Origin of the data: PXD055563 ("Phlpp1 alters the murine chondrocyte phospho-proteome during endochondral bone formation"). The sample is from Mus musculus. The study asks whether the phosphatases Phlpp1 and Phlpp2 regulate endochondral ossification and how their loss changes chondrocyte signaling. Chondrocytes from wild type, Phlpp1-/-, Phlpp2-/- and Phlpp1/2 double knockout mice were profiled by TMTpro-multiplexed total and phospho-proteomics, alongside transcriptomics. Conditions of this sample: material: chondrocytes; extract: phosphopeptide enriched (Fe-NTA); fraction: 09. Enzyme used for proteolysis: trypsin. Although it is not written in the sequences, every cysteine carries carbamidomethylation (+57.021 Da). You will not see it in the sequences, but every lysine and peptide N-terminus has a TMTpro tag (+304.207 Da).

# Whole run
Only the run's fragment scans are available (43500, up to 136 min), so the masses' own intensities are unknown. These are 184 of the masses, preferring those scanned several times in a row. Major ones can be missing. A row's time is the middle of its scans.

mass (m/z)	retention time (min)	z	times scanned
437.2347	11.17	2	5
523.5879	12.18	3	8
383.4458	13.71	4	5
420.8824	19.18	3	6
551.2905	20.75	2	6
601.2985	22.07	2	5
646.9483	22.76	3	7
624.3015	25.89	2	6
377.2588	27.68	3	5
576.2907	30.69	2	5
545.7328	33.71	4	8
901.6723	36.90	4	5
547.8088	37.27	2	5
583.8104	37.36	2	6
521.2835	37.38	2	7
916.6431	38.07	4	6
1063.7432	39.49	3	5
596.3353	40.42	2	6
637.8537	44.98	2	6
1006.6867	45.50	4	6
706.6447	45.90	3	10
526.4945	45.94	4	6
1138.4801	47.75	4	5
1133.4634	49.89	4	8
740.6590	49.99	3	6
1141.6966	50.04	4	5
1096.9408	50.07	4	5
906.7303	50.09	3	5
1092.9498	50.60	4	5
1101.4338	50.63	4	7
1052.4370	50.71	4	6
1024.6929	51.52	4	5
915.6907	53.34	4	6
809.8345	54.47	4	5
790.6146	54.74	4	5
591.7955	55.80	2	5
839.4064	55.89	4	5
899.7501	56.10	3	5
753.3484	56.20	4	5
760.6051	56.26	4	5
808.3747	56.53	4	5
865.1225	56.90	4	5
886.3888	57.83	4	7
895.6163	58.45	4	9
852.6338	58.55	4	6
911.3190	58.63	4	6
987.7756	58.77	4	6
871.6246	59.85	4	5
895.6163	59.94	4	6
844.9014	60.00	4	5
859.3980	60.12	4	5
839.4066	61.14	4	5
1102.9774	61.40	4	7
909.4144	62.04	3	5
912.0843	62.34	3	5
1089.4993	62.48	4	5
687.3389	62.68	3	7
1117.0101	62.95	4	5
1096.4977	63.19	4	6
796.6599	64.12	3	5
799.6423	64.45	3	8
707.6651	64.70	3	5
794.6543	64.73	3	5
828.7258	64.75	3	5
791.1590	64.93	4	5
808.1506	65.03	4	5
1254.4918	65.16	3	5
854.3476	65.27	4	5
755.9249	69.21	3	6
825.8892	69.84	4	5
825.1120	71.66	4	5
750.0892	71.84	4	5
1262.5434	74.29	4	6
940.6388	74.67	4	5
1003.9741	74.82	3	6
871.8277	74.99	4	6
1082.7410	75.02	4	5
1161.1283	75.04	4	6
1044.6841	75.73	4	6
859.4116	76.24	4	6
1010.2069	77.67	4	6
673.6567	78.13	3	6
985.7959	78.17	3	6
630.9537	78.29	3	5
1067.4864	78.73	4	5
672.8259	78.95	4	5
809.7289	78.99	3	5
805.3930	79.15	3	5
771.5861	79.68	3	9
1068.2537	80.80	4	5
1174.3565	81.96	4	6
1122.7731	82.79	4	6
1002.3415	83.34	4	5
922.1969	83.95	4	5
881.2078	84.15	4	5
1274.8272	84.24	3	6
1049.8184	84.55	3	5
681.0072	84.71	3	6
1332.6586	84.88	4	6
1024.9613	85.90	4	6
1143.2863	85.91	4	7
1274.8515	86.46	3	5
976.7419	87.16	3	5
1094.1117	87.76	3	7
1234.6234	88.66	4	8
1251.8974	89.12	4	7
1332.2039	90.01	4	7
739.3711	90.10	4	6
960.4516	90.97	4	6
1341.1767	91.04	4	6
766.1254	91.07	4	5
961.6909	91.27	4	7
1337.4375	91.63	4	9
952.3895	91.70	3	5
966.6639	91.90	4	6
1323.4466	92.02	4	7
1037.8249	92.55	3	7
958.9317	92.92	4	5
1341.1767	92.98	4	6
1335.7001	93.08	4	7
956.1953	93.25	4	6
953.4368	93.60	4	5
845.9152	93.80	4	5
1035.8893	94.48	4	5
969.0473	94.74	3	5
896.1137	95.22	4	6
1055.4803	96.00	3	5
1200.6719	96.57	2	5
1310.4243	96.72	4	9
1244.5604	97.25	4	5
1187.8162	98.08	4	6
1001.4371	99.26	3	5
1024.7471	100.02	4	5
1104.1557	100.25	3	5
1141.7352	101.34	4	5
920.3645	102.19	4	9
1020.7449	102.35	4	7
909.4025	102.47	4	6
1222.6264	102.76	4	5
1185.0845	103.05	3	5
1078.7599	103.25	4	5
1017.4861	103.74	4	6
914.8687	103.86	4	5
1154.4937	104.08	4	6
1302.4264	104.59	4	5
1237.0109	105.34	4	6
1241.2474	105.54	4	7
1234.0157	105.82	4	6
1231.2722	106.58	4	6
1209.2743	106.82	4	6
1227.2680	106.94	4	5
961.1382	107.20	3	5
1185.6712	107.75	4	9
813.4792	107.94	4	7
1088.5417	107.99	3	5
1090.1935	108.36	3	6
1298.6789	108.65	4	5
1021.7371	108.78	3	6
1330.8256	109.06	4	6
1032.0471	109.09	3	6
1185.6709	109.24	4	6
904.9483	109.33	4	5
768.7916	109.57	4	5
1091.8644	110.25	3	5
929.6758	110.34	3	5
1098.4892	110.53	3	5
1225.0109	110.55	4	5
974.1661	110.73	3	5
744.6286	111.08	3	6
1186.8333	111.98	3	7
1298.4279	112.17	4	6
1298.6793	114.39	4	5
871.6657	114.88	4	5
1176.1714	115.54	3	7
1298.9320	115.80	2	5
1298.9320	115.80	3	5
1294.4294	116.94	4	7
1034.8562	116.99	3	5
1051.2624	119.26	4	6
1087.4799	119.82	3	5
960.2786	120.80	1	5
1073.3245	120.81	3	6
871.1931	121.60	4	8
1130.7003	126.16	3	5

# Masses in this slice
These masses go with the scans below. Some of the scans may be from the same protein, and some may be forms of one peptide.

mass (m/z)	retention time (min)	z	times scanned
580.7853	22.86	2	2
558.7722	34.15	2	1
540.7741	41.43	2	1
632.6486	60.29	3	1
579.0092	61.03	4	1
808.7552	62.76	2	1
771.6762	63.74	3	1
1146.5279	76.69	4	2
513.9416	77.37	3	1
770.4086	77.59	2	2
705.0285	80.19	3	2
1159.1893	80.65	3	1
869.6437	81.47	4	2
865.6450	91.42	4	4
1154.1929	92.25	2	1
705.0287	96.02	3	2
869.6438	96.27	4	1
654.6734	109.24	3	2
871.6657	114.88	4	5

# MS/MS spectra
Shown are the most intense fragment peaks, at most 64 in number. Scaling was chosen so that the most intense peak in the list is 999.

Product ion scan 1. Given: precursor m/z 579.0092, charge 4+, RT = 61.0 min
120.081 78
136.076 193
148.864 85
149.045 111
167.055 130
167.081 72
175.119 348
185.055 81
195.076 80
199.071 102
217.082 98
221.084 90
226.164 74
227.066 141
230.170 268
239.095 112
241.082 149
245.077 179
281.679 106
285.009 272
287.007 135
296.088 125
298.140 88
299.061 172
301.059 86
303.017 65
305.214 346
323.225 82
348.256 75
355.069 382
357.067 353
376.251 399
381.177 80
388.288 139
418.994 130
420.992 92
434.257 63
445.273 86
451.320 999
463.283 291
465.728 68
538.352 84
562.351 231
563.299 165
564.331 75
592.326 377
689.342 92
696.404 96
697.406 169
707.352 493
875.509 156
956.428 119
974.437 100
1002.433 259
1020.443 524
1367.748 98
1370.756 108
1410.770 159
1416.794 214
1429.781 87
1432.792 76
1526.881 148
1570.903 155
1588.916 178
Ion assignments:
| m/z | ion |
|---|---|
| 451.320 | y1+ |
| 1020.443 | b7-H3PO4+ |
| 707.352 | b4+ |
| 376.251 | b1+ |
| 592.326 | b3+ |
| 305.214 | cleaved tag |
| 463.283 | b2+ |
| 562.351 | y2-H2O+ |
| 281.679 | y2-H2O++ |
| 689.342 | b4-H2O+ |
| 445.273 | b2-H2O+ |
| 348.256 | a1+ |
| 564.331 | a3+ |
| 226.164 | y1++ |
Best candidate: ASEDES(ph)DLEDEEEK
Estimated confidence: highly likely
Protein: DNA replication licensing factor MCM3 (Mcm3, P25206)

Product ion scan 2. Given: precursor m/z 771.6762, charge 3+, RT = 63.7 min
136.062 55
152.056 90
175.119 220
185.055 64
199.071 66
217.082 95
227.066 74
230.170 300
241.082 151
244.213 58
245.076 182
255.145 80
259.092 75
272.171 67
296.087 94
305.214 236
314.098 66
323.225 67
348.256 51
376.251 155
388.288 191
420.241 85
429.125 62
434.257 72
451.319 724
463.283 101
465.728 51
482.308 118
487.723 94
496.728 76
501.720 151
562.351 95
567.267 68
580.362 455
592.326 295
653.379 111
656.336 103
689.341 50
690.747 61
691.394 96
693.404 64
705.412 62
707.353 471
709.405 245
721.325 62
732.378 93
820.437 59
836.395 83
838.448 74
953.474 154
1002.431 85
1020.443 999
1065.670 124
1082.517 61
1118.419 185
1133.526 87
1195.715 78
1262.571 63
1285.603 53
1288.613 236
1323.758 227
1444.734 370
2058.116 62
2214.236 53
Same neutral mass as scan 1, in a different charge state, but 3 min later. Recurring here: that scan's b1+, b2+, b3+, b4+ and y1+.
Ion assignments:
| m/z | ion |
|---|---|
| 1020.443 | b7-H3PO4+ |
| 451.319 | y1+ |
| 707.353 | b4+ |
| 580.362 | y2+ |
| 592.326 | b3+ |
| 709.405 | y3+ |
| 305.214 | cleaved tag |
| 1118.419 | b7+ |
| 245.076 | internal-ED |
| 376.251 | b1+ |
| 953.474 | y5+ |
| 241.082 | internal-EE-H2O |
| 463.283 | b2+ |
| 691.394 | y3-H2O+ |
| 562.351 | y2-H2O+ |
| 217.082 | internal-SE |
| 1133.526 | b8-H3PO4+ |
| 836.395 | b5+ |
| 259.092 | internal-EE |
| 838.448 | y4+ |
| 227.066 | internal-ED-H2O |
| 199.071 | internal-SE-H2O |
| 1262.571 | b9-H3PO4+ |
| 1082.517 | y6+ |
| 820.437 | y4-H2O+ |
| 348.256 | a1+ |
| 689.341 | b4-H2O+ |
Best candidate: ASEDES(ph)DLEDEEEK
Estimated confidence: almost certain
Protein: DNA replication licensing factor MCM3 (Mcm3, P25206)

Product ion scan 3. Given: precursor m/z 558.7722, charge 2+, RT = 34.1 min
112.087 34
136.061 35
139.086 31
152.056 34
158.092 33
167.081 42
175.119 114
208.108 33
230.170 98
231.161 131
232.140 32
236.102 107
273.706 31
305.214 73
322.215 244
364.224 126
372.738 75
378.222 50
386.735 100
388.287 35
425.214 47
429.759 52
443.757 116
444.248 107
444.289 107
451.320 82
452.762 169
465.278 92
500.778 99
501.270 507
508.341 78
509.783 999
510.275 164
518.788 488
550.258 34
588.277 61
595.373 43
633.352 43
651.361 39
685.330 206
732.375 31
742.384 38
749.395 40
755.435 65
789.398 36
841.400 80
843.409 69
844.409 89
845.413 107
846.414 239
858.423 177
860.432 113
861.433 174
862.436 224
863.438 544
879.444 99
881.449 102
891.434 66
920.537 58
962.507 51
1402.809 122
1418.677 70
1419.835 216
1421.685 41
Ion assignments: -
Best candidate: unknown

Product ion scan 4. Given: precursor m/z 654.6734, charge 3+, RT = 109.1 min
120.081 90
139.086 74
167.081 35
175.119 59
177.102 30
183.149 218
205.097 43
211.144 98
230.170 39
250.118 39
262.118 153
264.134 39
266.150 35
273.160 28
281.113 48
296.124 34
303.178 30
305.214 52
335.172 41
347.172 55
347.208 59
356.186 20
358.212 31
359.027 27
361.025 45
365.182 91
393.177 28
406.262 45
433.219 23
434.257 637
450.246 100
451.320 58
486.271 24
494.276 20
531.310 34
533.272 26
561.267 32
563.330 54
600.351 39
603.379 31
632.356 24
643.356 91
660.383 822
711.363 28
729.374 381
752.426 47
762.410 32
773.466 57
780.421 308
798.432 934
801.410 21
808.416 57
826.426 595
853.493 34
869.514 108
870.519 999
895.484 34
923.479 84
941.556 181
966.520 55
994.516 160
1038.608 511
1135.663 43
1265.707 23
Ion assignments:
| m/z | ion |
|---|---|
| 870.519 | y8+ |
| 660.383 | y6+ |
| 434.257 | b1+ |
| 826.426 | b5-H3PO4+ |
| 1038.608 | y10+ |
| 729.374 | b4-H3PO4+ |
| 183.149 | internal-PI-CO |
| 941.556 | y9+ |
| 994.516 | b7-H3PO4+ |
| 450.246 | y4+ |
| 211.144 | internal-PI |
| 643.356 | y6-NH3+ |
| 120.081 | F immonium |
| 923.479 | b6-H3PO4+ |
| 175.119 | y1+ |
| 773.466 | y7+ |
| 563.330 | y5+ |
| 305.214 | cleaved tag |
| 406.262 | a1+ |
| 1135.663 | y11+ |
| 205.097 | internal-FG |
| 266.150 | internal-PPA |
| 531.310 | b2+ |
| 853.493 | y8-NH3+ |
| 358.212 | internal-PLF |
| 177.102 | internal-FG-CO |
| 303.178 | y3+ |
| 486.271 | internal-PLFGA |
| 632.356 | a3+ |
| 433.219 | y4-NH3+ |
Best candidate: EPES(ph)PPAPIPLFGAR
Estimated confidence: almost certain
Protein: Tetratricopeptide repeat protein 28 (Ttc28, Q80XJ3)

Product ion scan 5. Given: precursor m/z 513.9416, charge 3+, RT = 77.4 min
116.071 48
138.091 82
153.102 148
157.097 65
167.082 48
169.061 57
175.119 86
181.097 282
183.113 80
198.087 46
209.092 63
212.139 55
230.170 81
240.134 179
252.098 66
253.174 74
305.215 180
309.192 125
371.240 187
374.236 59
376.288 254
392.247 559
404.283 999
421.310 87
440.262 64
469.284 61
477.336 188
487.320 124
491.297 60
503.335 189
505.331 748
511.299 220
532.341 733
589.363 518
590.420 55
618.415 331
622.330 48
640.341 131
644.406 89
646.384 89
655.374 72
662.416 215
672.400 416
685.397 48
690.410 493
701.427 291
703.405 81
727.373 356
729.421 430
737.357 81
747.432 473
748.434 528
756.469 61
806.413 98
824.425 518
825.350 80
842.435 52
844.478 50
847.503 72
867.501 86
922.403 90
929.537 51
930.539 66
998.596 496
Ion assignments:
| m/z | ion |
|---|---|
| 505.331 | b2+ |
| 392.247 | b1+ |
| 824.425 | y8-H3PO4+ |
| 727.373 | y7-H3PO4+ |
| 618.415 | b3+ |
| 511.299 | y5-H3PO4+ |
| 477.336 | a2+ |
| 371.240 | y3+ |
| 305.215 | cleaved tag |
| 640.341 | y6-H3PO4+ |
| 487.320 | b2-H2O+ |
| 922.403 | y8+ |
| 175.119 | y1+ |
| 825.350 | y7+ |
| 440.262 | y4-H3PO4+ |
| 590.420 | a3+ |
Best candidate: SILPSEAS(ph)PVR
Estimated confidence: almost certain
Protein: Putative Polycomb group protein ASXL2 (Asxl2, Q8BZ32)

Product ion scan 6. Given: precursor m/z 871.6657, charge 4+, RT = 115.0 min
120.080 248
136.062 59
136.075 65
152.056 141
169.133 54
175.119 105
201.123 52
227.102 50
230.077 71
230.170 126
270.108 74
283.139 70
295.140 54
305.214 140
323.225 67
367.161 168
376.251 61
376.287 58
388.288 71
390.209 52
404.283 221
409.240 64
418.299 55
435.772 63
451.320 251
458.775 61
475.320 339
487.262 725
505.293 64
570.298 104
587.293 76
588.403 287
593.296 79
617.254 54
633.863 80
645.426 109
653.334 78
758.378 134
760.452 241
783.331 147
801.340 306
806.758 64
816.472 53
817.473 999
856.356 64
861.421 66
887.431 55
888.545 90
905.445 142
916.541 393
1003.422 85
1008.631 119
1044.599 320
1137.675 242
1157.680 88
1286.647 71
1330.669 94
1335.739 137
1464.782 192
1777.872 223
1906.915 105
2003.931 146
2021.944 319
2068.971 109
Ion assignments:
| m/z | ion |
|---|---|
| 817.473 | b6+ |
| 487.262 | y5+ |
| 916.541 | b7+ |
| 475.320 | b2+ |
| 1044.599 | b8+ |
| 588.403 | b3+ |
| 120.080 | F immonium |
| 760.452 | b5+ |
| 404.283 | b1+ |
| 367.161 | internal-PPGD |
| 905.445 | y9-H3PO4+ |
| 305.214 | cleaved tag |
| 758.378 | y8-H3PO4+ |
| 645.426 | b4+ |
| 175.119 | y1+ |
| 570.298 | y6-H3PO4+ |
| 1330.669 | y14-H3PO4+ |
| 888.545 | a7+ |
| 1157.680 | b9+ |
| 1003.422 | y9+ |
| 270.108 | internal-PGD |
| 230.077 | internal-GDG |
| 136.075 | Y immonium |
| 856.356 | y8+ |
| 376.287 | a1+ |
| 617.254 | internal-PPGDYS |
| 390.209 | y4+ |
Best candidate: VALGDGVQLPPGDYSTT(ph)PGGTLFSTT(ph)PGGTR
Estimated confidence: about even
Runners-up: VALGDGVQLPPGDYS(ph)TTPGGTLFSTT(ph)PGGTR - less likely; VALGDGVQLPPGDYST(ph)TPGGTLFSTT(ph)PGGTR - less likely; VALGDGVQLPPGDY(ph)STTPGGTLFSTT(ph)PGGTR - less likely
Protein: Eukaryotic translation initiation factor 4E-binding protein 1 (Eif4ebp1, Q60876)

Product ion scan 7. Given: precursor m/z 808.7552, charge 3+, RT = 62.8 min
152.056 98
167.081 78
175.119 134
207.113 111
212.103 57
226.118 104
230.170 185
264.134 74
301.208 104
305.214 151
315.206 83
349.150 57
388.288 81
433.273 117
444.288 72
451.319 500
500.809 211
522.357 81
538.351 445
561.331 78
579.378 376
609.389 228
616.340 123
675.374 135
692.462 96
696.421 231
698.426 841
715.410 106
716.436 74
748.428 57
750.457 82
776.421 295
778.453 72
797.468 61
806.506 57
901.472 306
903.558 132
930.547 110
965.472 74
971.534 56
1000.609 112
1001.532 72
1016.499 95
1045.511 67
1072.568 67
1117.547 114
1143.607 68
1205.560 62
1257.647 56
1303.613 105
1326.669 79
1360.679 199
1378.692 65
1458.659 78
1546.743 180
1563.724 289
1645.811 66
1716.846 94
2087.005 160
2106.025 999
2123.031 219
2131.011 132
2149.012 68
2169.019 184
Ion assignments:
| m/z | ion |
|---|---|
| 451.319 | y1+ |
| 579.378 | y3+ |
| 776.421 | b4+ |
| 500.809 | y7++ |
| 305.214 | cleaved tag |
| 675.374 | b3+ |
| 903.558 | y6+ |
| 433.273 | b1+ |
| 1000.609 | y7+ |
| 692.462 | y4+ |
| 522.357 | y2+ |
| 1326.669 | b10-H3PO4+ |
| 561.331 | b2+ |
| 1001.532 | b6+ |
| 1143.607 | b8+ |
| 1072.568 | b7+ |
| 806.506 | y5+ |
| 748.428 | a4+ |
| 1257.647 | b9+ |
Best candidate: QQNTPQAANS(ph)PPNIGAK
Estimated confidence: almost certain
Protein: Lysine-specific demethylase 3A (Kdm3a, Q6PCM1)

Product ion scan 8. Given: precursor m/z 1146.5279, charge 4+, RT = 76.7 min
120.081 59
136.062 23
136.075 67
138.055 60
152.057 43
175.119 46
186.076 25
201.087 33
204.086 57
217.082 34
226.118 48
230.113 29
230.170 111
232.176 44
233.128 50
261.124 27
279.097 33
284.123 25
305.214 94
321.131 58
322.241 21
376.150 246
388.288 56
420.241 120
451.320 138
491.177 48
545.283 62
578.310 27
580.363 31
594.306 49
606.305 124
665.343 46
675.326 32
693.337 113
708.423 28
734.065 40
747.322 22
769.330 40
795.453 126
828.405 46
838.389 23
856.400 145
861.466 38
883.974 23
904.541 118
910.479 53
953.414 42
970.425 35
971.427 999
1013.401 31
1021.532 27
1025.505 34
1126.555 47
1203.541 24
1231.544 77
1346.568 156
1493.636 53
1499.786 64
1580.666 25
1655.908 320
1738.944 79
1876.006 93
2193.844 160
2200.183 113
Ion assignments:
| m/z | ion |
|---|---|
| 971.427 | b6+ |
| 1655.908 | y9+ |
| 376.150 | internal-YDP |
| 1346.568 | b9+ |
| 856.400 | b5+ |
| 451.320 | y1+ |
| 795.453 | y4+ |
| 606.305 | b3+ |
| 420.241 | b1+ |
| 2200.183 | y14-H3PO4+ |
| 693.337 | b4+ |
| 305.214 | cleaved tag |
| 1876.006 | y11-H3PO4+ |
| 1738.944 | y10-H3PO4+ |
| 1231.544 | b8+ |
| 136.075 | Y immonium |
| 120.081 | F immonium |
| 910.479 | y5+ |
| 1493.636 | b10+ |
| 233.128 | internal-PY-CO |
| 491.177 | internal-DPYD |
| 226.118 | internal-PQ |
| 1126.555 | y7+ |
| 665.343 | a4+ |
| 828.405 | a5+ |
| 953.414 | b6-H2O+ |
| 861.466 | internal-PKTDD |
| 217.082 | internal-ES |
| 1025.505 | y6+ |
| 279.097 | internal-YD |
| 201.087 | internal-EA |
| 675.326 | b4-H2O+ |
| 580.363 | y2+ |
| 230.113 | internal-TQ |
| 708.423 | y3+ |
| 578.310 | a3+ |
| 261.124 | internal-PY |
| 1580.666 | b11+ |
| 1203.541 | a8+ |
| 838.389 | b5-H2O+ |
Best candidate: DGESYDPYDFSEAETQM(ox)PQVHT(ph)PKTDDSQEK
Estimated confidence: almost certain
Protein: DNA replication licensing factor MCM3 (Mcm3, P25206)

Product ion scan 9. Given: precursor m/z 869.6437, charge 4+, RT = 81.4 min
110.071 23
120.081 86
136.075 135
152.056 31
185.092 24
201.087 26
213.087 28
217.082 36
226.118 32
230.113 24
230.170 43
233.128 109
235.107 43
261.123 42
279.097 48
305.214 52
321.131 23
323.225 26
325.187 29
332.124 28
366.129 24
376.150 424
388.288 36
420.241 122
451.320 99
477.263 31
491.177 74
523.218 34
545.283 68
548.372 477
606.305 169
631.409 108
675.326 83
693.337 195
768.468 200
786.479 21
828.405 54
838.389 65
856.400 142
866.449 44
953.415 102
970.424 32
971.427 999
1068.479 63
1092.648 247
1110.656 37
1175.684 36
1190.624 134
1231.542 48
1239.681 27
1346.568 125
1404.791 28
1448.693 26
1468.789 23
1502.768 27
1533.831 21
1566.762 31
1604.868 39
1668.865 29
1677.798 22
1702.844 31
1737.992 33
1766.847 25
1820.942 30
Relative to scan 8, this peptide measures about 1107.54 Da lighter. The peaks in common include scan 8's b1+, b3+, b4+, b5+, b6+, b8+, b9+ and y1+. Shifted by that mass: that scan's y9+ to 548.372 (y2+ here).
Ion assignments:
| m/z | ion |
|---|---|
| 971.427 | b6+ |
| 548.372 | y2+ |
| 376.150 | internal-YDP |
| 1092.648 | y7-H3PO4+ |
| 768.468 | y4-H3PO4+ |
| 693.337 | b4+ |
| 606.305 | b3+ |
| 856.400 | b5+ |
| 136.075 | Y immonium |
| 1190.624 | y7+ |
| 1346.568 | b9+ |
| 420.241 | b1+ |
| 233.128 | internal-PY-CO |
| 631.409 | y3-H3PO4+ |
| 953.415 | b6-H2O+ |
| 451.320 | y1+ |
| 120.081 | F immonium |
| 675.326 | b4-H2O+ |
| 491.177 | internal-DPYD |
| 838.389 | b5-H2O+ |
| 1068.479 | b7+ |
| 828.405 | a5+ |
| 305.214 | cleaved tag |
| 1231.542 | b8+ |
| 279.097 | internal-YD |
| 866.449 | y4+ |
| 235.107 | internal-FS |
| 261.123 | internal-PY |
| 217.082 | internal-ES |
| 523.218 | internal-PYDF |
| 226.118 | internal-PQ |
| 477.263 | b2+ |
| 1566.762 | y10+ |
| 1702.844 | y12-CH4SO+ |
| 325.187 | internal-PQV |
| 1668.865 | y12-H3PO4+ |
| 213.087 | internal-DP |
| 1239.681 | y8-H3PO4+ |
| 1502.768 | y10-CH4SO+ |
| 1448.693 | y9-NH3+ |
| 201.087 | internal-EA |
| 1766.847 | y12+ |
| 366.129 | internal-SYD |
| 185.092 | internal-DP-CO |
| 230.113 | internal-TQ |
| 1468.789 | y10-H3PO4+ |
| 110.071 | H immonium |
| 1677.798 | y11-H2O+ |
Best candidate: DGESYDPYDFSEAETQM(ox)PQVHT(ph)PK
Estimated confidence: almost certain
Protein: DNA replication licensing factor MCM3 (Mcm3, P25206)

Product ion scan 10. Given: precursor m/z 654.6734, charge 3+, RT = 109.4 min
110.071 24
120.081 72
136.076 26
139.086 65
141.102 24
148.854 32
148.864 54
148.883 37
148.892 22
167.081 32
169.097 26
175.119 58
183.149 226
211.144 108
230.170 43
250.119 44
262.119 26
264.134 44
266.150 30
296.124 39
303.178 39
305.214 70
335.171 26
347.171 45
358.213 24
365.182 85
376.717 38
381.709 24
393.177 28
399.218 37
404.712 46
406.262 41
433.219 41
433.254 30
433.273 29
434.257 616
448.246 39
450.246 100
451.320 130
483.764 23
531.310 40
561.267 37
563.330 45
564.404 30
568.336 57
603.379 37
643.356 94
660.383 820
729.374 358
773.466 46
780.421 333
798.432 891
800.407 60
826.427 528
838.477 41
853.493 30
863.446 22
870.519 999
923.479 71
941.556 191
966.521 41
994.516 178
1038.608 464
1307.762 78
Same precursor as scan 4 and at about the same time. The peaks in common include that scan's y3+, y4+, y5+, y6+, y7+, y8+, y9+ and y10+.
Ion assignments:
| m/z | ion |
|---|---|
| 870.519 | y8+ |
| 660.383 | y6+ |
| 434.257 | b1+ |
| 826.427 | b5-H3PO4+ |
| 1038.608 | y10+ |
| 729.374 | b4-H3PO4+ |
| 183.149 | internal-PI-CO |
| 941.556 | y9+ |
| 994.516 | b7-H3PO4+ |
| 211.144 | internal-PI |
| 450.246 | y4+ |
| 643.356 | y6-NH3+ |
| 120.081 | F immonium |
| 923.479 | b6-H3PO4+ |
| 305.214 | cleaved tag |
| 175.119 | y1+ |
| 568.336 | y11++ |
| 773.466 | y7+ |
| 563.330 | y5+ |
| 406.262 | a1+ |
| 433.219 | y4-NH3+ |
| 531.310 | b2+ |
| 303.178 | y3+ |
| 266.150 | internal-PPA |
| 853.493 | y8-NH3+ |
| 169.097 | internal-PA |
| 358.213 | internal-PLF |
| 141.102 | internal-PA-CO |
Best candidate: EPES(ph)PPAPIPLFGAR
Estimated confidence: almost certain
Protein: Tetratricopeptide repeat protein 28 (Ttc28, Q80XJ3)

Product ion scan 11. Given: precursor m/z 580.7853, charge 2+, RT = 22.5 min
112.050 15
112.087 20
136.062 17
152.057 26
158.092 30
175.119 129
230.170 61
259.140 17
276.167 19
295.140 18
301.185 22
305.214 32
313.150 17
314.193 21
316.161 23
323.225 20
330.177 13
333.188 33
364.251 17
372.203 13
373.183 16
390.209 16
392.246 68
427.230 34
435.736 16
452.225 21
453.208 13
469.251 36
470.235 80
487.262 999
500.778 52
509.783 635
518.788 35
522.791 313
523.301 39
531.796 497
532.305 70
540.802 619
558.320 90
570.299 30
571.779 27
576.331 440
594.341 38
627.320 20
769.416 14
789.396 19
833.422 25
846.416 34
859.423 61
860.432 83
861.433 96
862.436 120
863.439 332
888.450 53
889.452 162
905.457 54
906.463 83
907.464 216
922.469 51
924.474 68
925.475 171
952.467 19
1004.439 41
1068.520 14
Ion assignments:
| m/z | ion |
|---|---|
| 487.262 | y5+ |
| 531.796 | precursor-H3PO4++ |
| 576.331 | b3-H3PO4+ |
| 175.119 | y1+ |
| 470.235 | y5-NH3+ |
| 392.246 | b1+ |
| 469.251 | y5-H2O+ |
| 333.188 | y3+ |
| 305.214 | cleaved tag |
| 570.299 | y6-H3PO4+ |
| 158.092 | y1-NH3+ |
| 571.779 | precursor-H2O++ |
| 316.161 | y3-NH3+ |
| 112.087 | R-NH3 immonium |
| 276.167 | y2+ |
| 364.251 | a1+ |
| 259.140 | y2-NH3+ |
| 313.150 | internal-PGGT |
| 373.183 | y4-NH3+ |
| 390.209 | y4+ |
Best candidate: STT(ph)PGGTR
Estimated confidence: highly likely
Runners-up: ST(ph)TPGGTR - less likely
Protein: Eukaryotic translation initiation factor 4E-binding protein 1 (Eif4ebp1, Q60876) (or a close relative)

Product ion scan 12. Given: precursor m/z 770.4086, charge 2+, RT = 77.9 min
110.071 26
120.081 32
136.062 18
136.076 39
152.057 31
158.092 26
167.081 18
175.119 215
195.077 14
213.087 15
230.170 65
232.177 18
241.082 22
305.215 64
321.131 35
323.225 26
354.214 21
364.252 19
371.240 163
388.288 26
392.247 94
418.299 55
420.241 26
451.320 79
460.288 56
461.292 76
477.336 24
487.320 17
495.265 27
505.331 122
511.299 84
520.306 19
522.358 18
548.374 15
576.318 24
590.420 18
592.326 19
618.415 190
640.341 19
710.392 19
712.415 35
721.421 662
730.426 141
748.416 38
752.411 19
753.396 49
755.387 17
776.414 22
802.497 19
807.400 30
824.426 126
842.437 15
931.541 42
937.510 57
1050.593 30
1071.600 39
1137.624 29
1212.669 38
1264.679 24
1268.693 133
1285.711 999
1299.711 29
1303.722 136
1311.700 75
Same neutral mass as scan 5, in a different charge state. Recurring here: that scan's b1+, b2+, b3+, y1+ and y3+.
Ion assignments:
| m/z | ion |
|---|---|
| 721.421 | precursor-H3PO4++ |
| 175.119 | y1+ |
| 618.415 | b3+ |
| 371.240 | y3+ |
| 824.426 | y8-H3PO4+ |
| 505.331 | b2+ |
| 392.247 | b1+ |
| 511.299 | y5-H3PO4+ |
| 305.215 | cleaved tag |
| 937.510 | y9-H3PO4+ |
| 931.541 | b6+ |
| 1071.600 | b8-H3PO4+ |
| 1050.593 | y10-H3PO4+ |
| 158.092 | y1-NH3+ |
| 477.336 | a2+ |
| 354.214 | y3-NH3+ |
| 364.252 | a1+ |
| 640.341 | y6-H3PO4+ |
| 802.497 | b5+ |
| 590.420 | a3+ |
| 487.320 | b2-H2O+ |
Best candidate: SILPSEAS(ph)PVR
Estimated confidence: almost certain
Protein: Putative Polycomb group protein ASXL2 (Asxl2, Q8BZ32)

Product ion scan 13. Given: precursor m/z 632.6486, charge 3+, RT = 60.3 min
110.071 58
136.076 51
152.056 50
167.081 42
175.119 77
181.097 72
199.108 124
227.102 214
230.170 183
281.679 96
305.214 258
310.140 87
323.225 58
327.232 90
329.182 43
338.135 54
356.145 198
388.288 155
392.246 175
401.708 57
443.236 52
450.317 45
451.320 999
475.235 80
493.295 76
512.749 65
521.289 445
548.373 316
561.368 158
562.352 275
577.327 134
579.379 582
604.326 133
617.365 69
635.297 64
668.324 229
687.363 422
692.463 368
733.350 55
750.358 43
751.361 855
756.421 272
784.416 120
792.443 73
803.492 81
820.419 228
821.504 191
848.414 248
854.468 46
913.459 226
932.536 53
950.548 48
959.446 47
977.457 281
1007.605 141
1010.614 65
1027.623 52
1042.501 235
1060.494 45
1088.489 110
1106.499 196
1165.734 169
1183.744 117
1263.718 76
Ion assignments:
| m/z | ion |
|---|---|
| 451.320 | y1+ |
| 751.361 | b4-H3PO4+ |
| 579.379 | y2+ |
| 521.289 | b2+ |
| 692.463 | y3+ |
| 977.457 | b6-H3PO4+ |
| 562.352 | y2-NH3+ |
| 305.214 | cleaved tag |
| 848.414 | b5-H3PO4+ |
| 668.324 | b3+ |
| 227.102 | internal-PE |
| 356.145 | internal-PEE |
| 1106.499 | b7-H3PO4+ |
| 821.504 | y4+ |
| 392.246 | b1+ |
| 561.368 | y2-H2O+ |
| 604.326 | b3-CH4SO+ |
| 199.108 | internal-PE-CO |
| 281.679 | y2-NH3++ |
| 803.492 | y4-H2O+ |
| 493.295 | a2+ |
| 338.135 | internal-PEE-H2O |
| 932.536 | y5-H2O+ |
| 950.548 | y5+ |
Best candidate: SEM(ox)T(ph)PEELQK
Estimated confidence: almost certain
Protein: Small nuclear ribonucleoprotein Sm D2 (Snrpd2, P62317)

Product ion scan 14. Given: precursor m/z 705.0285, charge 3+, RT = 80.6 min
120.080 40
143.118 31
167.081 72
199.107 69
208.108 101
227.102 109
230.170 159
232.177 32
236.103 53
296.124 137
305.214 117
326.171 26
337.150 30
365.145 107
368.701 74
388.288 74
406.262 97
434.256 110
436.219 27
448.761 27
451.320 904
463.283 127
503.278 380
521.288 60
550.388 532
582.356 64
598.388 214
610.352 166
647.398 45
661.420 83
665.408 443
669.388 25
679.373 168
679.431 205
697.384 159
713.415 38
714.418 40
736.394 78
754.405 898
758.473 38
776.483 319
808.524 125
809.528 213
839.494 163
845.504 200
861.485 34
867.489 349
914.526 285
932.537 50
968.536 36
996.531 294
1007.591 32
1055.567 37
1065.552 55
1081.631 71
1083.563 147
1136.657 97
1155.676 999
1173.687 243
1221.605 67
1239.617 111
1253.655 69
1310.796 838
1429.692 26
Ion assignments:
| m/z | ion |
|---|---|
| 451.320 | y1+ |
| 503.278 | b2-H2O+ |
| 996.531 | b6+ |
| 697.384 | y10-H3PO4++ |
| 1083.563 | b7+ |
| 305.214 | cleaved tag |
| 434.256 | b1+ |
| 406.262 | a1+ |
| 521.288 | b2+ |
| 1065.552 | b7-H2O+ |
| 932.537 | y6-H3PO4+ |
| 120.080 | F immonium |
| 1055.567 | a7+ |
| 968.536 | a6+ |
Best candidate: ESTNIFSPSDS(ph)LK
Estimated confidence: about even
Runners-up: ESTNIFSPS(ph)DSLK - about even
Protein: Ataxin-10 (Atxn10, P28658)

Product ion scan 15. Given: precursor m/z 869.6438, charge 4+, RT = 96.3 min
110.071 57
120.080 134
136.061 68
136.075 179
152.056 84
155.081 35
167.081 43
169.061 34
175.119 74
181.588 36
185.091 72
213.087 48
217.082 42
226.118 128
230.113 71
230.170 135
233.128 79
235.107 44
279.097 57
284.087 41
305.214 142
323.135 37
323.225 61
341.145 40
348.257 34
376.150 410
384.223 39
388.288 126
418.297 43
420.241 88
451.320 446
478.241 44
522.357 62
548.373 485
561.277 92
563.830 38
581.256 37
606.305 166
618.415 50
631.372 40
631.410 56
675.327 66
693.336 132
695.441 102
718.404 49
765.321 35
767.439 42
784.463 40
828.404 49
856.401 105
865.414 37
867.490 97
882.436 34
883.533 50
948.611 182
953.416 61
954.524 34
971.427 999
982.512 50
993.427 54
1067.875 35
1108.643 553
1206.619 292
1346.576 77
The same precursor as scan 9, but 15 min later. Recurring here: that scan's b1+, b3+, b4+, b5+, b6+, b9+, y1+ and y2+.
Ion assignments:
| m/z | ion |
|---|---|
| 971.427 | b6+ |
| 548.373 | y2+ |
| 451.320 | y1+ |
| 376.150 | internal-YDP |
| 136.075 | Y immonium |
| 606.305 | b3+ |
| 305.214 | cleaved tag |
| 120.080 | F immonium |
| 693.336 | b4+ |
| 226.118 | internal-PQ |
| 856.401 | b5+ |
| 420.241 | b1+ |
| 1346.576 | b9+ |
| 185.091 | internal-DP-CO |
| 230.113 | internal-TQ |
| 675.327 | b4-H2O+ |
| 953.416 | b6-H2O+ |
| 110.071 | H immonium |
| 279.097 | internal-YD |
| 631.410 | y3-H3PO4+ |
| 828.404 | a5+ |
| 213.087 | internal-DP |
| 235.107 | internal-FS |
| 217.082 | internal-ES |
Best candidate: DGESYDPYDFSEAETQM(ox)PQVHT(ph)PK
Estimated confidence: more likely than not
Runners-up: DGESYDPYDFS(ph)EAETQM(ox)PQVHTPK - less likely
Protein: DNA replication licensing factor MCM3 (Mcm3, P25206)

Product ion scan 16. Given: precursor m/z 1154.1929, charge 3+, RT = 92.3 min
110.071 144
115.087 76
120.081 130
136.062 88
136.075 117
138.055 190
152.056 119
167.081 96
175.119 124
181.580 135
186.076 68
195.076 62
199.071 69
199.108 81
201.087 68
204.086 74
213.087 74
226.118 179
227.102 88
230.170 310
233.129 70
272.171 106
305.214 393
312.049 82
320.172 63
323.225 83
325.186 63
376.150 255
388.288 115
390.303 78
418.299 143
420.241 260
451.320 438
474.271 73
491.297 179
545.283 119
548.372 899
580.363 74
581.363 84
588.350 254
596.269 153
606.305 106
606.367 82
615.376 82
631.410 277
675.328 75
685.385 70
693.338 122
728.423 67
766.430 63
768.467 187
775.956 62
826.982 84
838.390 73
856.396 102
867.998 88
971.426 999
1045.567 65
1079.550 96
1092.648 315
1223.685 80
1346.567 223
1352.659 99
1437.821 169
Ion assignments:
| m/z | ion |
|---|---|
| 971.426 | b6+ |
| 548.372 | y2+ |
| 451.320 | y1+ |
| 305.214 | cleaved tag |
| 1092.648 | y7-H3PO4+ |
| 631.410 | y3-H3PO4+ |
| 420.241 | b1+ |
| 376.150 | internal-YDP |
| 1346.567 | b9+ |
| 768.467 | y4-H3PO4+ |
| 226.118 | internal-PQ |
| 110.071 | H immonium |
| 120.081 | F immonium |
| 693.338 | b4+ |
| 136.075 | Y immonium |
| 606.305 | b3+ |
| 856.396 | b5+ |
| 1223.685 | y8-H3PO4+ |
| 675.328 | b4-H2O+ |
| 213.087 | internal-DP |
| 838.390 | b5-H2O+ |
| 201.087 | internal-EA |
| 325.186 | internal-PQV |
Best candidate: DGESYDPYDFSEAETQMPQVHT(ph)PK as its M+1 isotope
Estimated confidence: almost certain
Protein: DNA replication licensing factor MCM3 (Mcm3, P25206)

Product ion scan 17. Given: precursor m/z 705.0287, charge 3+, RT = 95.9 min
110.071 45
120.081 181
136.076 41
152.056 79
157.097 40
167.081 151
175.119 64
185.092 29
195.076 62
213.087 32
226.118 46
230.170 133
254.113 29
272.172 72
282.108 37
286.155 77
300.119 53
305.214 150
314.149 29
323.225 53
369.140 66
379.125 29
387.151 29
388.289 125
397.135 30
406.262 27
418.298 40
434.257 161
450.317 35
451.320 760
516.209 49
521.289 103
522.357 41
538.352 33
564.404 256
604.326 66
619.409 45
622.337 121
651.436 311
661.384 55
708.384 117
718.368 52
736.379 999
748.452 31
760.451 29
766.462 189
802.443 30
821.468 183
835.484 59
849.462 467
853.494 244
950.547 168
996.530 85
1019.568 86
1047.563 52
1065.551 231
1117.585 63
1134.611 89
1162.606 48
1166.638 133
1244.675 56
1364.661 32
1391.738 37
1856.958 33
Ion assignments:
| m/z | ion |
|---|---|
| 736.379 | b4+ |
| 451.320 | y1+ |
| 849.462 | b5+ |
| 651.436 | y3+ |
| 564.404 | y2+ |
| 853.494 | y5+ |
| 1065.551 | b7-H3PO4+ |
| 766.462 | y4+ |
| 821.468 | a5+ |
| 120.081 | F immonium |
| 950.547 | y6+ |
| 434.257 | b1+ |
| 167.081 | internal-PS-H2O |
| 305.214 | cleaved tag |
| 1166.638 | y8-H3PO4+ |
| 622.337 | b3+ |
| 708.384 | a4+ |
| 521.289 | b2+ |
| 1019.568 | y7-H3PO4+ |
| 996.530 | b6+ |
| 604.326 | b3-H2O+ |
| 835.484 | y5-H2O+ |
| 300.119 | internal-PSD |
| 718.368 | b4-H2O+ |
| 1162.606 | b8-H3PO4+ |
| 157.097 | internal-PS-CO |
| 282.108 | internal-PSD-H2O |
| 1364.661 | b10-H3PO4+ |
| 748.452 | y4-H2O+ |
| 387.151 | internal-PSDS |
| 185.092 | internal-PS |
| 406.262 | a1+ |
Best candidate: ESTNIFS(ph)PSDSLK
Estimated confidence: almost certain
Protein: Ataxin-10 (Atxn10, P28658)

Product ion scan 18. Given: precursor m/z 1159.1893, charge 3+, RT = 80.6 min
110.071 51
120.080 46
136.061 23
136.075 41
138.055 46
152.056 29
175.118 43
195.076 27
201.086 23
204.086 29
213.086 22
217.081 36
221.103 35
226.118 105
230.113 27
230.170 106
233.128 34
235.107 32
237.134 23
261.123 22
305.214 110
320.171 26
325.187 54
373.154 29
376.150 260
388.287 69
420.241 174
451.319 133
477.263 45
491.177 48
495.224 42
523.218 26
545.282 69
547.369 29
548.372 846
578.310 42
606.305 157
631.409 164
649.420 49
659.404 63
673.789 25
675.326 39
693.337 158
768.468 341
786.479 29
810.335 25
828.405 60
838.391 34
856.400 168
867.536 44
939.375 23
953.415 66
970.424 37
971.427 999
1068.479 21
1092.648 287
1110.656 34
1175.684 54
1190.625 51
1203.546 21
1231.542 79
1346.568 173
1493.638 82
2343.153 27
Same neutral mass as scan 9, in a different charge state. Recurring here: that scan's b5+, b6+, b7+, b8+, b9+, y1+, y2+ and y7+.
Ion assignments:
| m/z | ion |
|---|---|
| 971.427 | b6+ |
| 548.372 | y2+ |
| 768.468 | y4-H3PO4+ |
| 1092.648 | y7-H3PO4+ |
| 376.150 | internal-YDP |
| 420.241 | b1+ |
| 1346.568 | b9+ |
| 856.400 | b5+ |
| 631.409 | y3-H3PO4+ |
| 693.337 | b4+ |
| 606.305 | b3+ |
| 451.319 | y1+ |
| 305.214 | cleaved tag |
| 226.118 | internal-PQ |
| 1493.638 | b10+ |
| 1231.542 | b8+ |
| 953.415 | b6-H2O+ |
| 828.405 | a5+ |
| 325.187 | internal-PQV |
| 110.071 | H immonium |
| 1190.625 | y7+ |
| 491.177 | internal-DPYD |
| 120.080 | F immonium |
| 477.263 | b2+ |
| 867.536 | y5-H3PO4+ |
| 578.310 | a3+ |
| 136.075 | Y immonium |
| 675.326 | b4-H2O+ |
| 217.081 | internal-ES |
| 233.128 | internal-PY-CO |
| 838.391 | b5-H2O+ |
| 235.107 | internal-FS |
| 373.154 | internal-QM(ox)P |
| 230.113 | internal-TQ |
| 523.218 | internal-PYDF |
| 237.134 | internal-VH |
| 201.086 | internal-EA |
| 213.086 | internal-DP |
| 261.123 | internal-PY |
| 1203.546 | a8+ |
| 1068.479 | b7+ |
Best candidate: DGESYDPYDFSEAETQM(ox)PQVHT(ph)PK
Estimated confidence: highly likely
Protein: DNA replication licensing factor MCM3 (Mcm3, P25206)

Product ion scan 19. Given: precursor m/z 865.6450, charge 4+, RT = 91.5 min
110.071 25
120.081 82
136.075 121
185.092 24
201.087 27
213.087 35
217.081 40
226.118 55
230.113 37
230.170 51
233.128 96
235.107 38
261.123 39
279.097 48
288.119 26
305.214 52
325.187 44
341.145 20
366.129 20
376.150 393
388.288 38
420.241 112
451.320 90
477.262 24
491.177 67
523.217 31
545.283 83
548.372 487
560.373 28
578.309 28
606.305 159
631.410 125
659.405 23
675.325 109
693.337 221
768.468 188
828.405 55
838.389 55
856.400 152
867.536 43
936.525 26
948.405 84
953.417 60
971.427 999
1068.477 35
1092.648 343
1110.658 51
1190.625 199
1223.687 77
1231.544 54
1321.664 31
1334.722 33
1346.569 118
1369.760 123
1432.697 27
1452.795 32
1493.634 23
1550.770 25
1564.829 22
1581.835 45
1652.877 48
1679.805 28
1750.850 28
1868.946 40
Compared with scan 9, this peptide measures about 15.99 Da lighter. Recurring here: that scan's b5+, b6+, b7+, b8+, b9+, y1+, y2+ and y7+. Shifted by that mass: scan 9's y10+ to 1550.770, y12+ to 1750.850.
Ion assignments:
| m/z | ion |
|---|---|
| 971.427 | b6+ |
| 548.372 | y2+ |
| 376.150 | internal-YDP |
| 1092.648 | y7-H3PO4+ |
| 693.337 | b4+ |
| 1190.625 | y7+ |
| 768.468 | y4-H3PO4+ |
| 606.305 | b3+ |
| 856.400 | b5+ |
| 631.410 | y3-H3PO4+ |
| 136.075 | Y immonium |
| 1346.569 | b9+ |
| 420.241 | b1+ |
| 675.325 | b4-H2O+ |
| 233.128 | internal-PY-CO |
| 451.320 | y1+ |
| 120.081 | F immonium |
| 1223.687 | y8-H3PO4+ |
| 491.177 | internal-DPYD |
| 953.417 | b6-H2O+ |
| 828.405 | a5+ |
| 226.118 | internal-PQ |
| 838.389 | b5-H2O+ |
| 1231.544 | b8+ |
| 305.214 | cleaved tag |
| 1652.877 | y12-H3PO4+ |
| 279.097 | internal-YD |
| 1581.835 | y11-H3PO4+ |
| 325.187 | internal-PQV |
| 867.536 | y5-H3PO4+ |
| 217.081 | internal-ES |
| 1868.946 | y14-H3PO4+ |
| 261.123 | internal-PY |
| 235.107 | internal-FS |
| 230.113 | internal-TQ |
| 213.087 | internal-DP |
| 1068.477 | b7+ |
| 1452.795 | y10-H3PO4+ |
| 1321.664 | y8+ |
| 523.217 | internal-PYDF |
| 1750.850 | y12+ |
| 1679.805 | y11+ |
| 578.309 | a3+ |
| 1432.697 | y9-NH3+ |
| 201.087 | internal-EA |
| 288.119 | internal-SEA |
| 110.071 | H immonium |
| 1550.770 | y10+ |
| 477.262 | b2+ |
| 185.092 | internal-DP-CO |
| 1493.634 | b10+ |
| 366.129 | internal-SYD |
Best candidate: DGESYDPYDFSEAETQMPQVHT(ph)PK
Estimated confidence: almost certain
Protein: DNA replication licensing factor MCM3 (Mcm3, P25206)

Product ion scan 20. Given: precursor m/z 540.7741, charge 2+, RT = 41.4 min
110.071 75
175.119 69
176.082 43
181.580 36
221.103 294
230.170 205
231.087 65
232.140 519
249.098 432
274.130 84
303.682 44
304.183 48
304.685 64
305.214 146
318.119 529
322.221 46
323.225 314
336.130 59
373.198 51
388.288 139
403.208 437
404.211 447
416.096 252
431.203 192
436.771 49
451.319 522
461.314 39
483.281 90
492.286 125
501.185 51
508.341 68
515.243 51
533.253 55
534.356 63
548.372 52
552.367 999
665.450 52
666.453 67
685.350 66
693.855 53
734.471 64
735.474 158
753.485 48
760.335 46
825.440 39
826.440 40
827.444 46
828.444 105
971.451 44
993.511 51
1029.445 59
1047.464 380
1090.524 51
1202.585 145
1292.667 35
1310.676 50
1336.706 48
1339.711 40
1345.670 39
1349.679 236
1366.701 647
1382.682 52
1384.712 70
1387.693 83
Ion assignments: -
Best candidate: no confident match

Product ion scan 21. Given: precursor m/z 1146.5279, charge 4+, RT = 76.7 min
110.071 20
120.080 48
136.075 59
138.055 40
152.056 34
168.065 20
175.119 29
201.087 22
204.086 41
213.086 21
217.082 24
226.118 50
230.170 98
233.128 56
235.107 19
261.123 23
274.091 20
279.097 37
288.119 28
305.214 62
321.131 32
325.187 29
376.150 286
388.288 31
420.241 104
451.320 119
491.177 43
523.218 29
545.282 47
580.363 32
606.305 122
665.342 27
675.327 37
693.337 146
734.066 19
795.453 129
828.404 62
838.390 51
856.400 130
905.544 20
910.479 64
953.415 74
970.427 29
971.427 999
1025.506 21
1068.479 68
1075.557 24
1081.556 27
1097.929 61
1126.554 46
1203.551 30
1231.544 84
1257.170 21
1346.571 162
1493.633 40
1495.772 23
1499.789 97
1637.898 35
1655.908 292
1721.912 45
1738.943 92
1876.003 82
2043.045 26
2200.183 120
Same precursor as scan 8 and at about the same time. The peaks in common include scan 8's b10+, y1+, y2+, y4+, y5+, y6+, y7+ and y9+.
Ion assignments:
| m/z | ion |
|---|---|
| 971.427 | b6+ |
| 1655.908 | y9+ |
| 376.150 | internal-YDP |
| 1346.571 | b9+ |
| 693.337 | b4+ |
| 856.400 | b5+ |
| 795.453 | y4+ |
| 606.305 | b3+ |
| 2200.183 | y14-H3PO4+ |
| 451.320 | y1+ |
| 420.241 | b1+ |
| 1738.943 | y10-H3PO4+ |
| 1231.544 | b8+ |
| 1876.003 | y11-H3PO4+ |
| 953.415 | b6-H2O+ |
| 1068.479 | b7+ |
| 910.479 | y5+ |
| 828.404 | a5+ |
| 305.214 | cleaved tag |
| 136.075 | Y immonium |
| 233.128 | internal-PY-CO |
| 838.390 | b5-H2O+ |
| 226.118 | internal-PQ |
| 120.080 | F immonium |
| 1126.554 | y7+ |
| 491.177 | internal-DPYD |
| 1493.633 | b10+ |
| 279.097 | internal-YD |
| 675.327 | b4-H2O+ |
| 1637.898 | y9-H2O+ |
| 580.363 | y2+ |
| 1203.551 | a8+ |
| 523.218 | internal-PYDF |
| 325.187 | internal-PQV |
| 288.119 | internal-SEA |
| 665.342 | a4+ |
| 217.082 | internal-ES |
| 261.123 | internal-PY |
| 201.087 | internal-EA |
| 1025.506 | y6+ |
| 213.086 | internal-DP |
| 110.071 | H immonium |
| 235.107 | internal-FS |
Best candidate: DGESYDPYDFSEAETQM(ox)PQVHT(ph)PKTDDSQEK
Estimated confidence: almost certain
Protein: DNA replication licensing factor MCM3 (Mcm3, P25206)

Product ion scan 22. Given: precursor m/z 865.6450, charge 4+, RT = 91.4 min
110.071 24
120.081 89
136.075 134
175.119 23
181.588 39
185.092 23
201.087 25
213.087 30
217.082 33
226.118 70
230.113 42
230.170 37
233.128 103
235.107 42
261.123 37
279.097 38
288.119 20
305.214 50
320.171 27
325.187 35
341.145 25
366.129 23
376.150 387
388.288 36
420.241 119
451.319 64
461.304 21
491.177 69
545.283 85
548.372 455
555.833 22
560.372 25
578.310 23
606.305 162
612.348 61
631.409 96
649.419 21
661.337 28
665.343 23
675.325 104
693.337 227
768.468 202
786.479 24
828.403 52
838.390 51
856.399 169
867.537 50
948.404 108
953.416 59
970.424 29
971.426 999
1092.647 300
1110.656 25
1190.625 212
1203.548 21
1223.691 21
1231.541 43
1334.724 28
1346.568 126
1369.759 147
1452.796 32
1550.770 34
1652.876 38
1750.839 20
Same precursor as scan 19 and at about the same time. The peaks in common include that scan's b6+, b8+, b9+, y1+, y2+, y7+, y10+ and y12+.
Ion assignments:
| m/z | ion |
|---|---|
| 971.426 | b6+ |
| 548.372 | y2+ |
| 376.150 | internal-YDP |
| 1092.647 | y7-H3PO4+ |
| 693.337 | b4+ |
| 1190.625 | y7+ |
| 768.468 | y4-H3PO4+ |
| 856.399 | b5+ |
| 606.305 | b3+ |
| 136.075 | Y immonium |
| 1346.568 | b9+ |
| 420.241 | b1+ |
| 675.325 | b4-H2O+ |
| 233.128 | internal-PY-CO |
| 631.409 | y3-H3PO4+ |
| 120.081 | F immonium |
| 226.118 | internal-PQ |
| 491.177 | internal-DPYD |
| 451.319 | y1+ |
| 612.348 | y8-H3PO4++ |
| 953.416 | b6-H2O+ |
| 828.403 | a5+ |
| 838.390 | b5-H2O+ |
| 867.537 | y5-H3PO4+ |
| 305.214 | cleaved tag |
| 1231.541 | b8+ |
| 235.107 | internal-FS |
| 230.113 | internal-TQ |
| 279.097 | internal-YD |
| 1652.876 | y12-H3PO4+ |
| 261.123 | internal-PY |
| 325.187 | internal-PQV |
| 1550.770 | y10+ |
| 217.082 | internal-ES |
| 1452.796 | y10-H3PO4+ |
| 213.087 | internal-DP |
| 661.337 | y8++ |
| 201.087 | internal-EA |
| 110.071 | H immonium |
| 366.129 | internal-SYD |
| 185.092 | internal-DP-CO |
| 578.310 | a3+ |
| 665.343 | a4+ |
| 1223.691 | y8-H3PO4+ |
| 1203.548 | a8+ |
| 288.119 | internal-SEA |
| 1750.839 | y12+ |
Best candidate: DGESYDPYDFSEAETQMPQVHT(ph)PK
Estimated confidence: almost certain
Protein: DNA replication licensing factor MCM3 (Mcm3, P25206)

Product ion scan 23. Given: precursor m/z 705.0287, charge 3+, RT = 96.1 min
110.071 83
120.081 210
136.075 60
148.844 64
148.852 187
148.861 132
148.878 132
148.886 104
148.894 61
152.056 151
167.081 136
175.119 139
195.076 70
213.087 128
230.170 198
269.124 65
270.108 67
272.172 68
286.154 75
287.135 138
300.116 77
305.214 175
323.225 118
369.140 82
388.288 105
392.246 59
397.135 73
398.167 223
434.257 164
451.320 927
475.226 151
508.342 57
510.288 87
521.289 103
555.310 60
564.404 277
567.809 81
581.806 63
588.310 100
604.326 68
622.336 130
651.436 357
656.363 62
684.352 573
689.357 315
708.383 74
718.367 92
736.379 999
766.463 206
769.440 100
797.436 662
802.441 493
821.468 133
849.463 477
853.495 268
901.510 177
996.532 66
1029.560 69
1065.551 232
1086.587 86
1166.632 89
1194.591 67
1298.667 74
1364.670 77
Same precursor as scan 17 and at about the same time. Shared peaks include scan 17's b4+, b5+, b6+, y1+, y2+, y3+, y4+ and y5+.
Ion assignments:
| m/z | ion |
|---|---|
| 736.379 | b4+ |
| 451.320 | y1+ |
| 849.463 | b5+ |
| 651.436 | y3+ |
| 689.357 | y9++ |
| 564.404 | y2+ |
| 853.495 | y5+ |
| 1065.551 | b7-H3PO4+ |
| 120.081 | F immonium |
| 766.463 | y4+ |
| 305.214 | cleaved tag |
| 434.257 | b1+ |
| 821.468 | a5+ |
| 622.336 | b3+ |
| 521.289 | b2+ |
| 718.367 | b4-H2O+ |
| 1166.632 | y8-H3PO4+ |
| 510.288 | y7-H3PO4++ |
| 300.116 | internal-PSD |
| 1364.670 | b10-H3PO4+ |
| 708.383 | a4+ |
| 604.326 | b3-H2O+ |
| 996.532 | b6+ |
Best candidate: ESTNIFS(ph)PSDSLK
Estimated confidence: almost certain
Protein: Ataxin-10 (Atxn10, P28658)

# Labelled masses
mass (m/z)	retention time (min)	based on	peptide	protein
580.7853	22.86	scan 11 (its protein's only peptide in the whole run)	STT(ph)PGGTR (site uncertain)	Eif4ebp1 (or a close relative) (rests on one peptide)
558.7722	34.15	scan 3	no label	-
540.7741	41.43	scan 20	no label	-
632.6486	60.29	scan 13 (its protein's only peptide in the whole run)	SEM(ox)T(ph)PEELQK	Snrpd2 (rests on one peptide)
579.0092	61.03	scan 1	ASEDES(ph)DLEDEEEK	Mcm3
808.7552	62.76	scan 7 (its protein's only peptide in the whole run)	QQNTPQAANS(ph)PPNIGAK	Kdm3a (rests on one peptide)
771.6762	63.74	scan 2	ASEDES(ph)DLEDEEEK	Mcm3
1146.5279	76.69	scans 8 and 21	DGESYDPYDFSEAETQM(ox)PQVHT(ph)PKTDDSQEK	Mcm3
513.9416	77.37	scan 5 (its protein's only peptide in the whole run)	SILPSEAS(ph)PVR	Asxl2 (rests on one peptide)
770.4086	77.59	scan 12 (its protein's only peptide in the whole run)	SILPSEAS(ph)PVR	Asxl2 (rests on one peptide)
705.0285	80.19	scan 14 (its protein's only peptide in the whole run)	ESTNIFSPSDS(ph)LK (site uncertain)	Atxn10 (rests on one peptide)
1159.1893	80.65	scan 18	DGESYDPYDFSEAETQM(ox)PQVHT(ph)PK	Mcm3
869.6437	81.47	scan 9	DGESYDPYDFSEAETQM(ox)PQVHT(ph)PK	Mcm3
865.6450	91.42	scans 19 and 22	DGESYDPYDFSEAETQMPQVHT(ph)PK	Mcm3
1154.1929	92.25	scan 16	DGESYDPYDFSEAETQMPQVHT(ph)PK as its M+1 isotope	Mcm3
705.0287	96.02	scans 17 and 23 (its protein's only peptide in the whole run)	ESTNIFS(ph)PSDSLK	Atxn10 (rests on one peptide)
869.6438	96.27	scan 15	DGESYDPYDFSEAETQM(ox)PQVHT(ph)PK (site uncertain)	Mcm3
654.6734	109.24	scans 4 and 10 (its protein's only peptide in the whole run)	EPES(ph)PPAPIPLFGAR	Ttc28 (rests on one peptide)
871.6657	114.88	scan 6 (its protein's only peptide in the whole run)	VALGDGVQLPPGDYSTT(ph)PGGTLFSTT(ph)PGGTR (site uncertain)	Eif4ebp1 (rests on one peptide)

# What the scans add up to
- Scans 1, 2, 8, 9, 15, 16, 18, 19, 21 and 22: 3 peptides of DNA replication licensing factor MCM3 (Mcm3, P25206). These scans cover residues 667-680 and 698-728 of its 812 residues.
- Scans 6 and 11: 2 peptides of Eukaryotic translation initiation factor 4E-binding protein 1 (Eif4ebp1, Q60876). These scans cover residues 20-50 of its 117 residues. 1 of the peptides could also come from a close relative.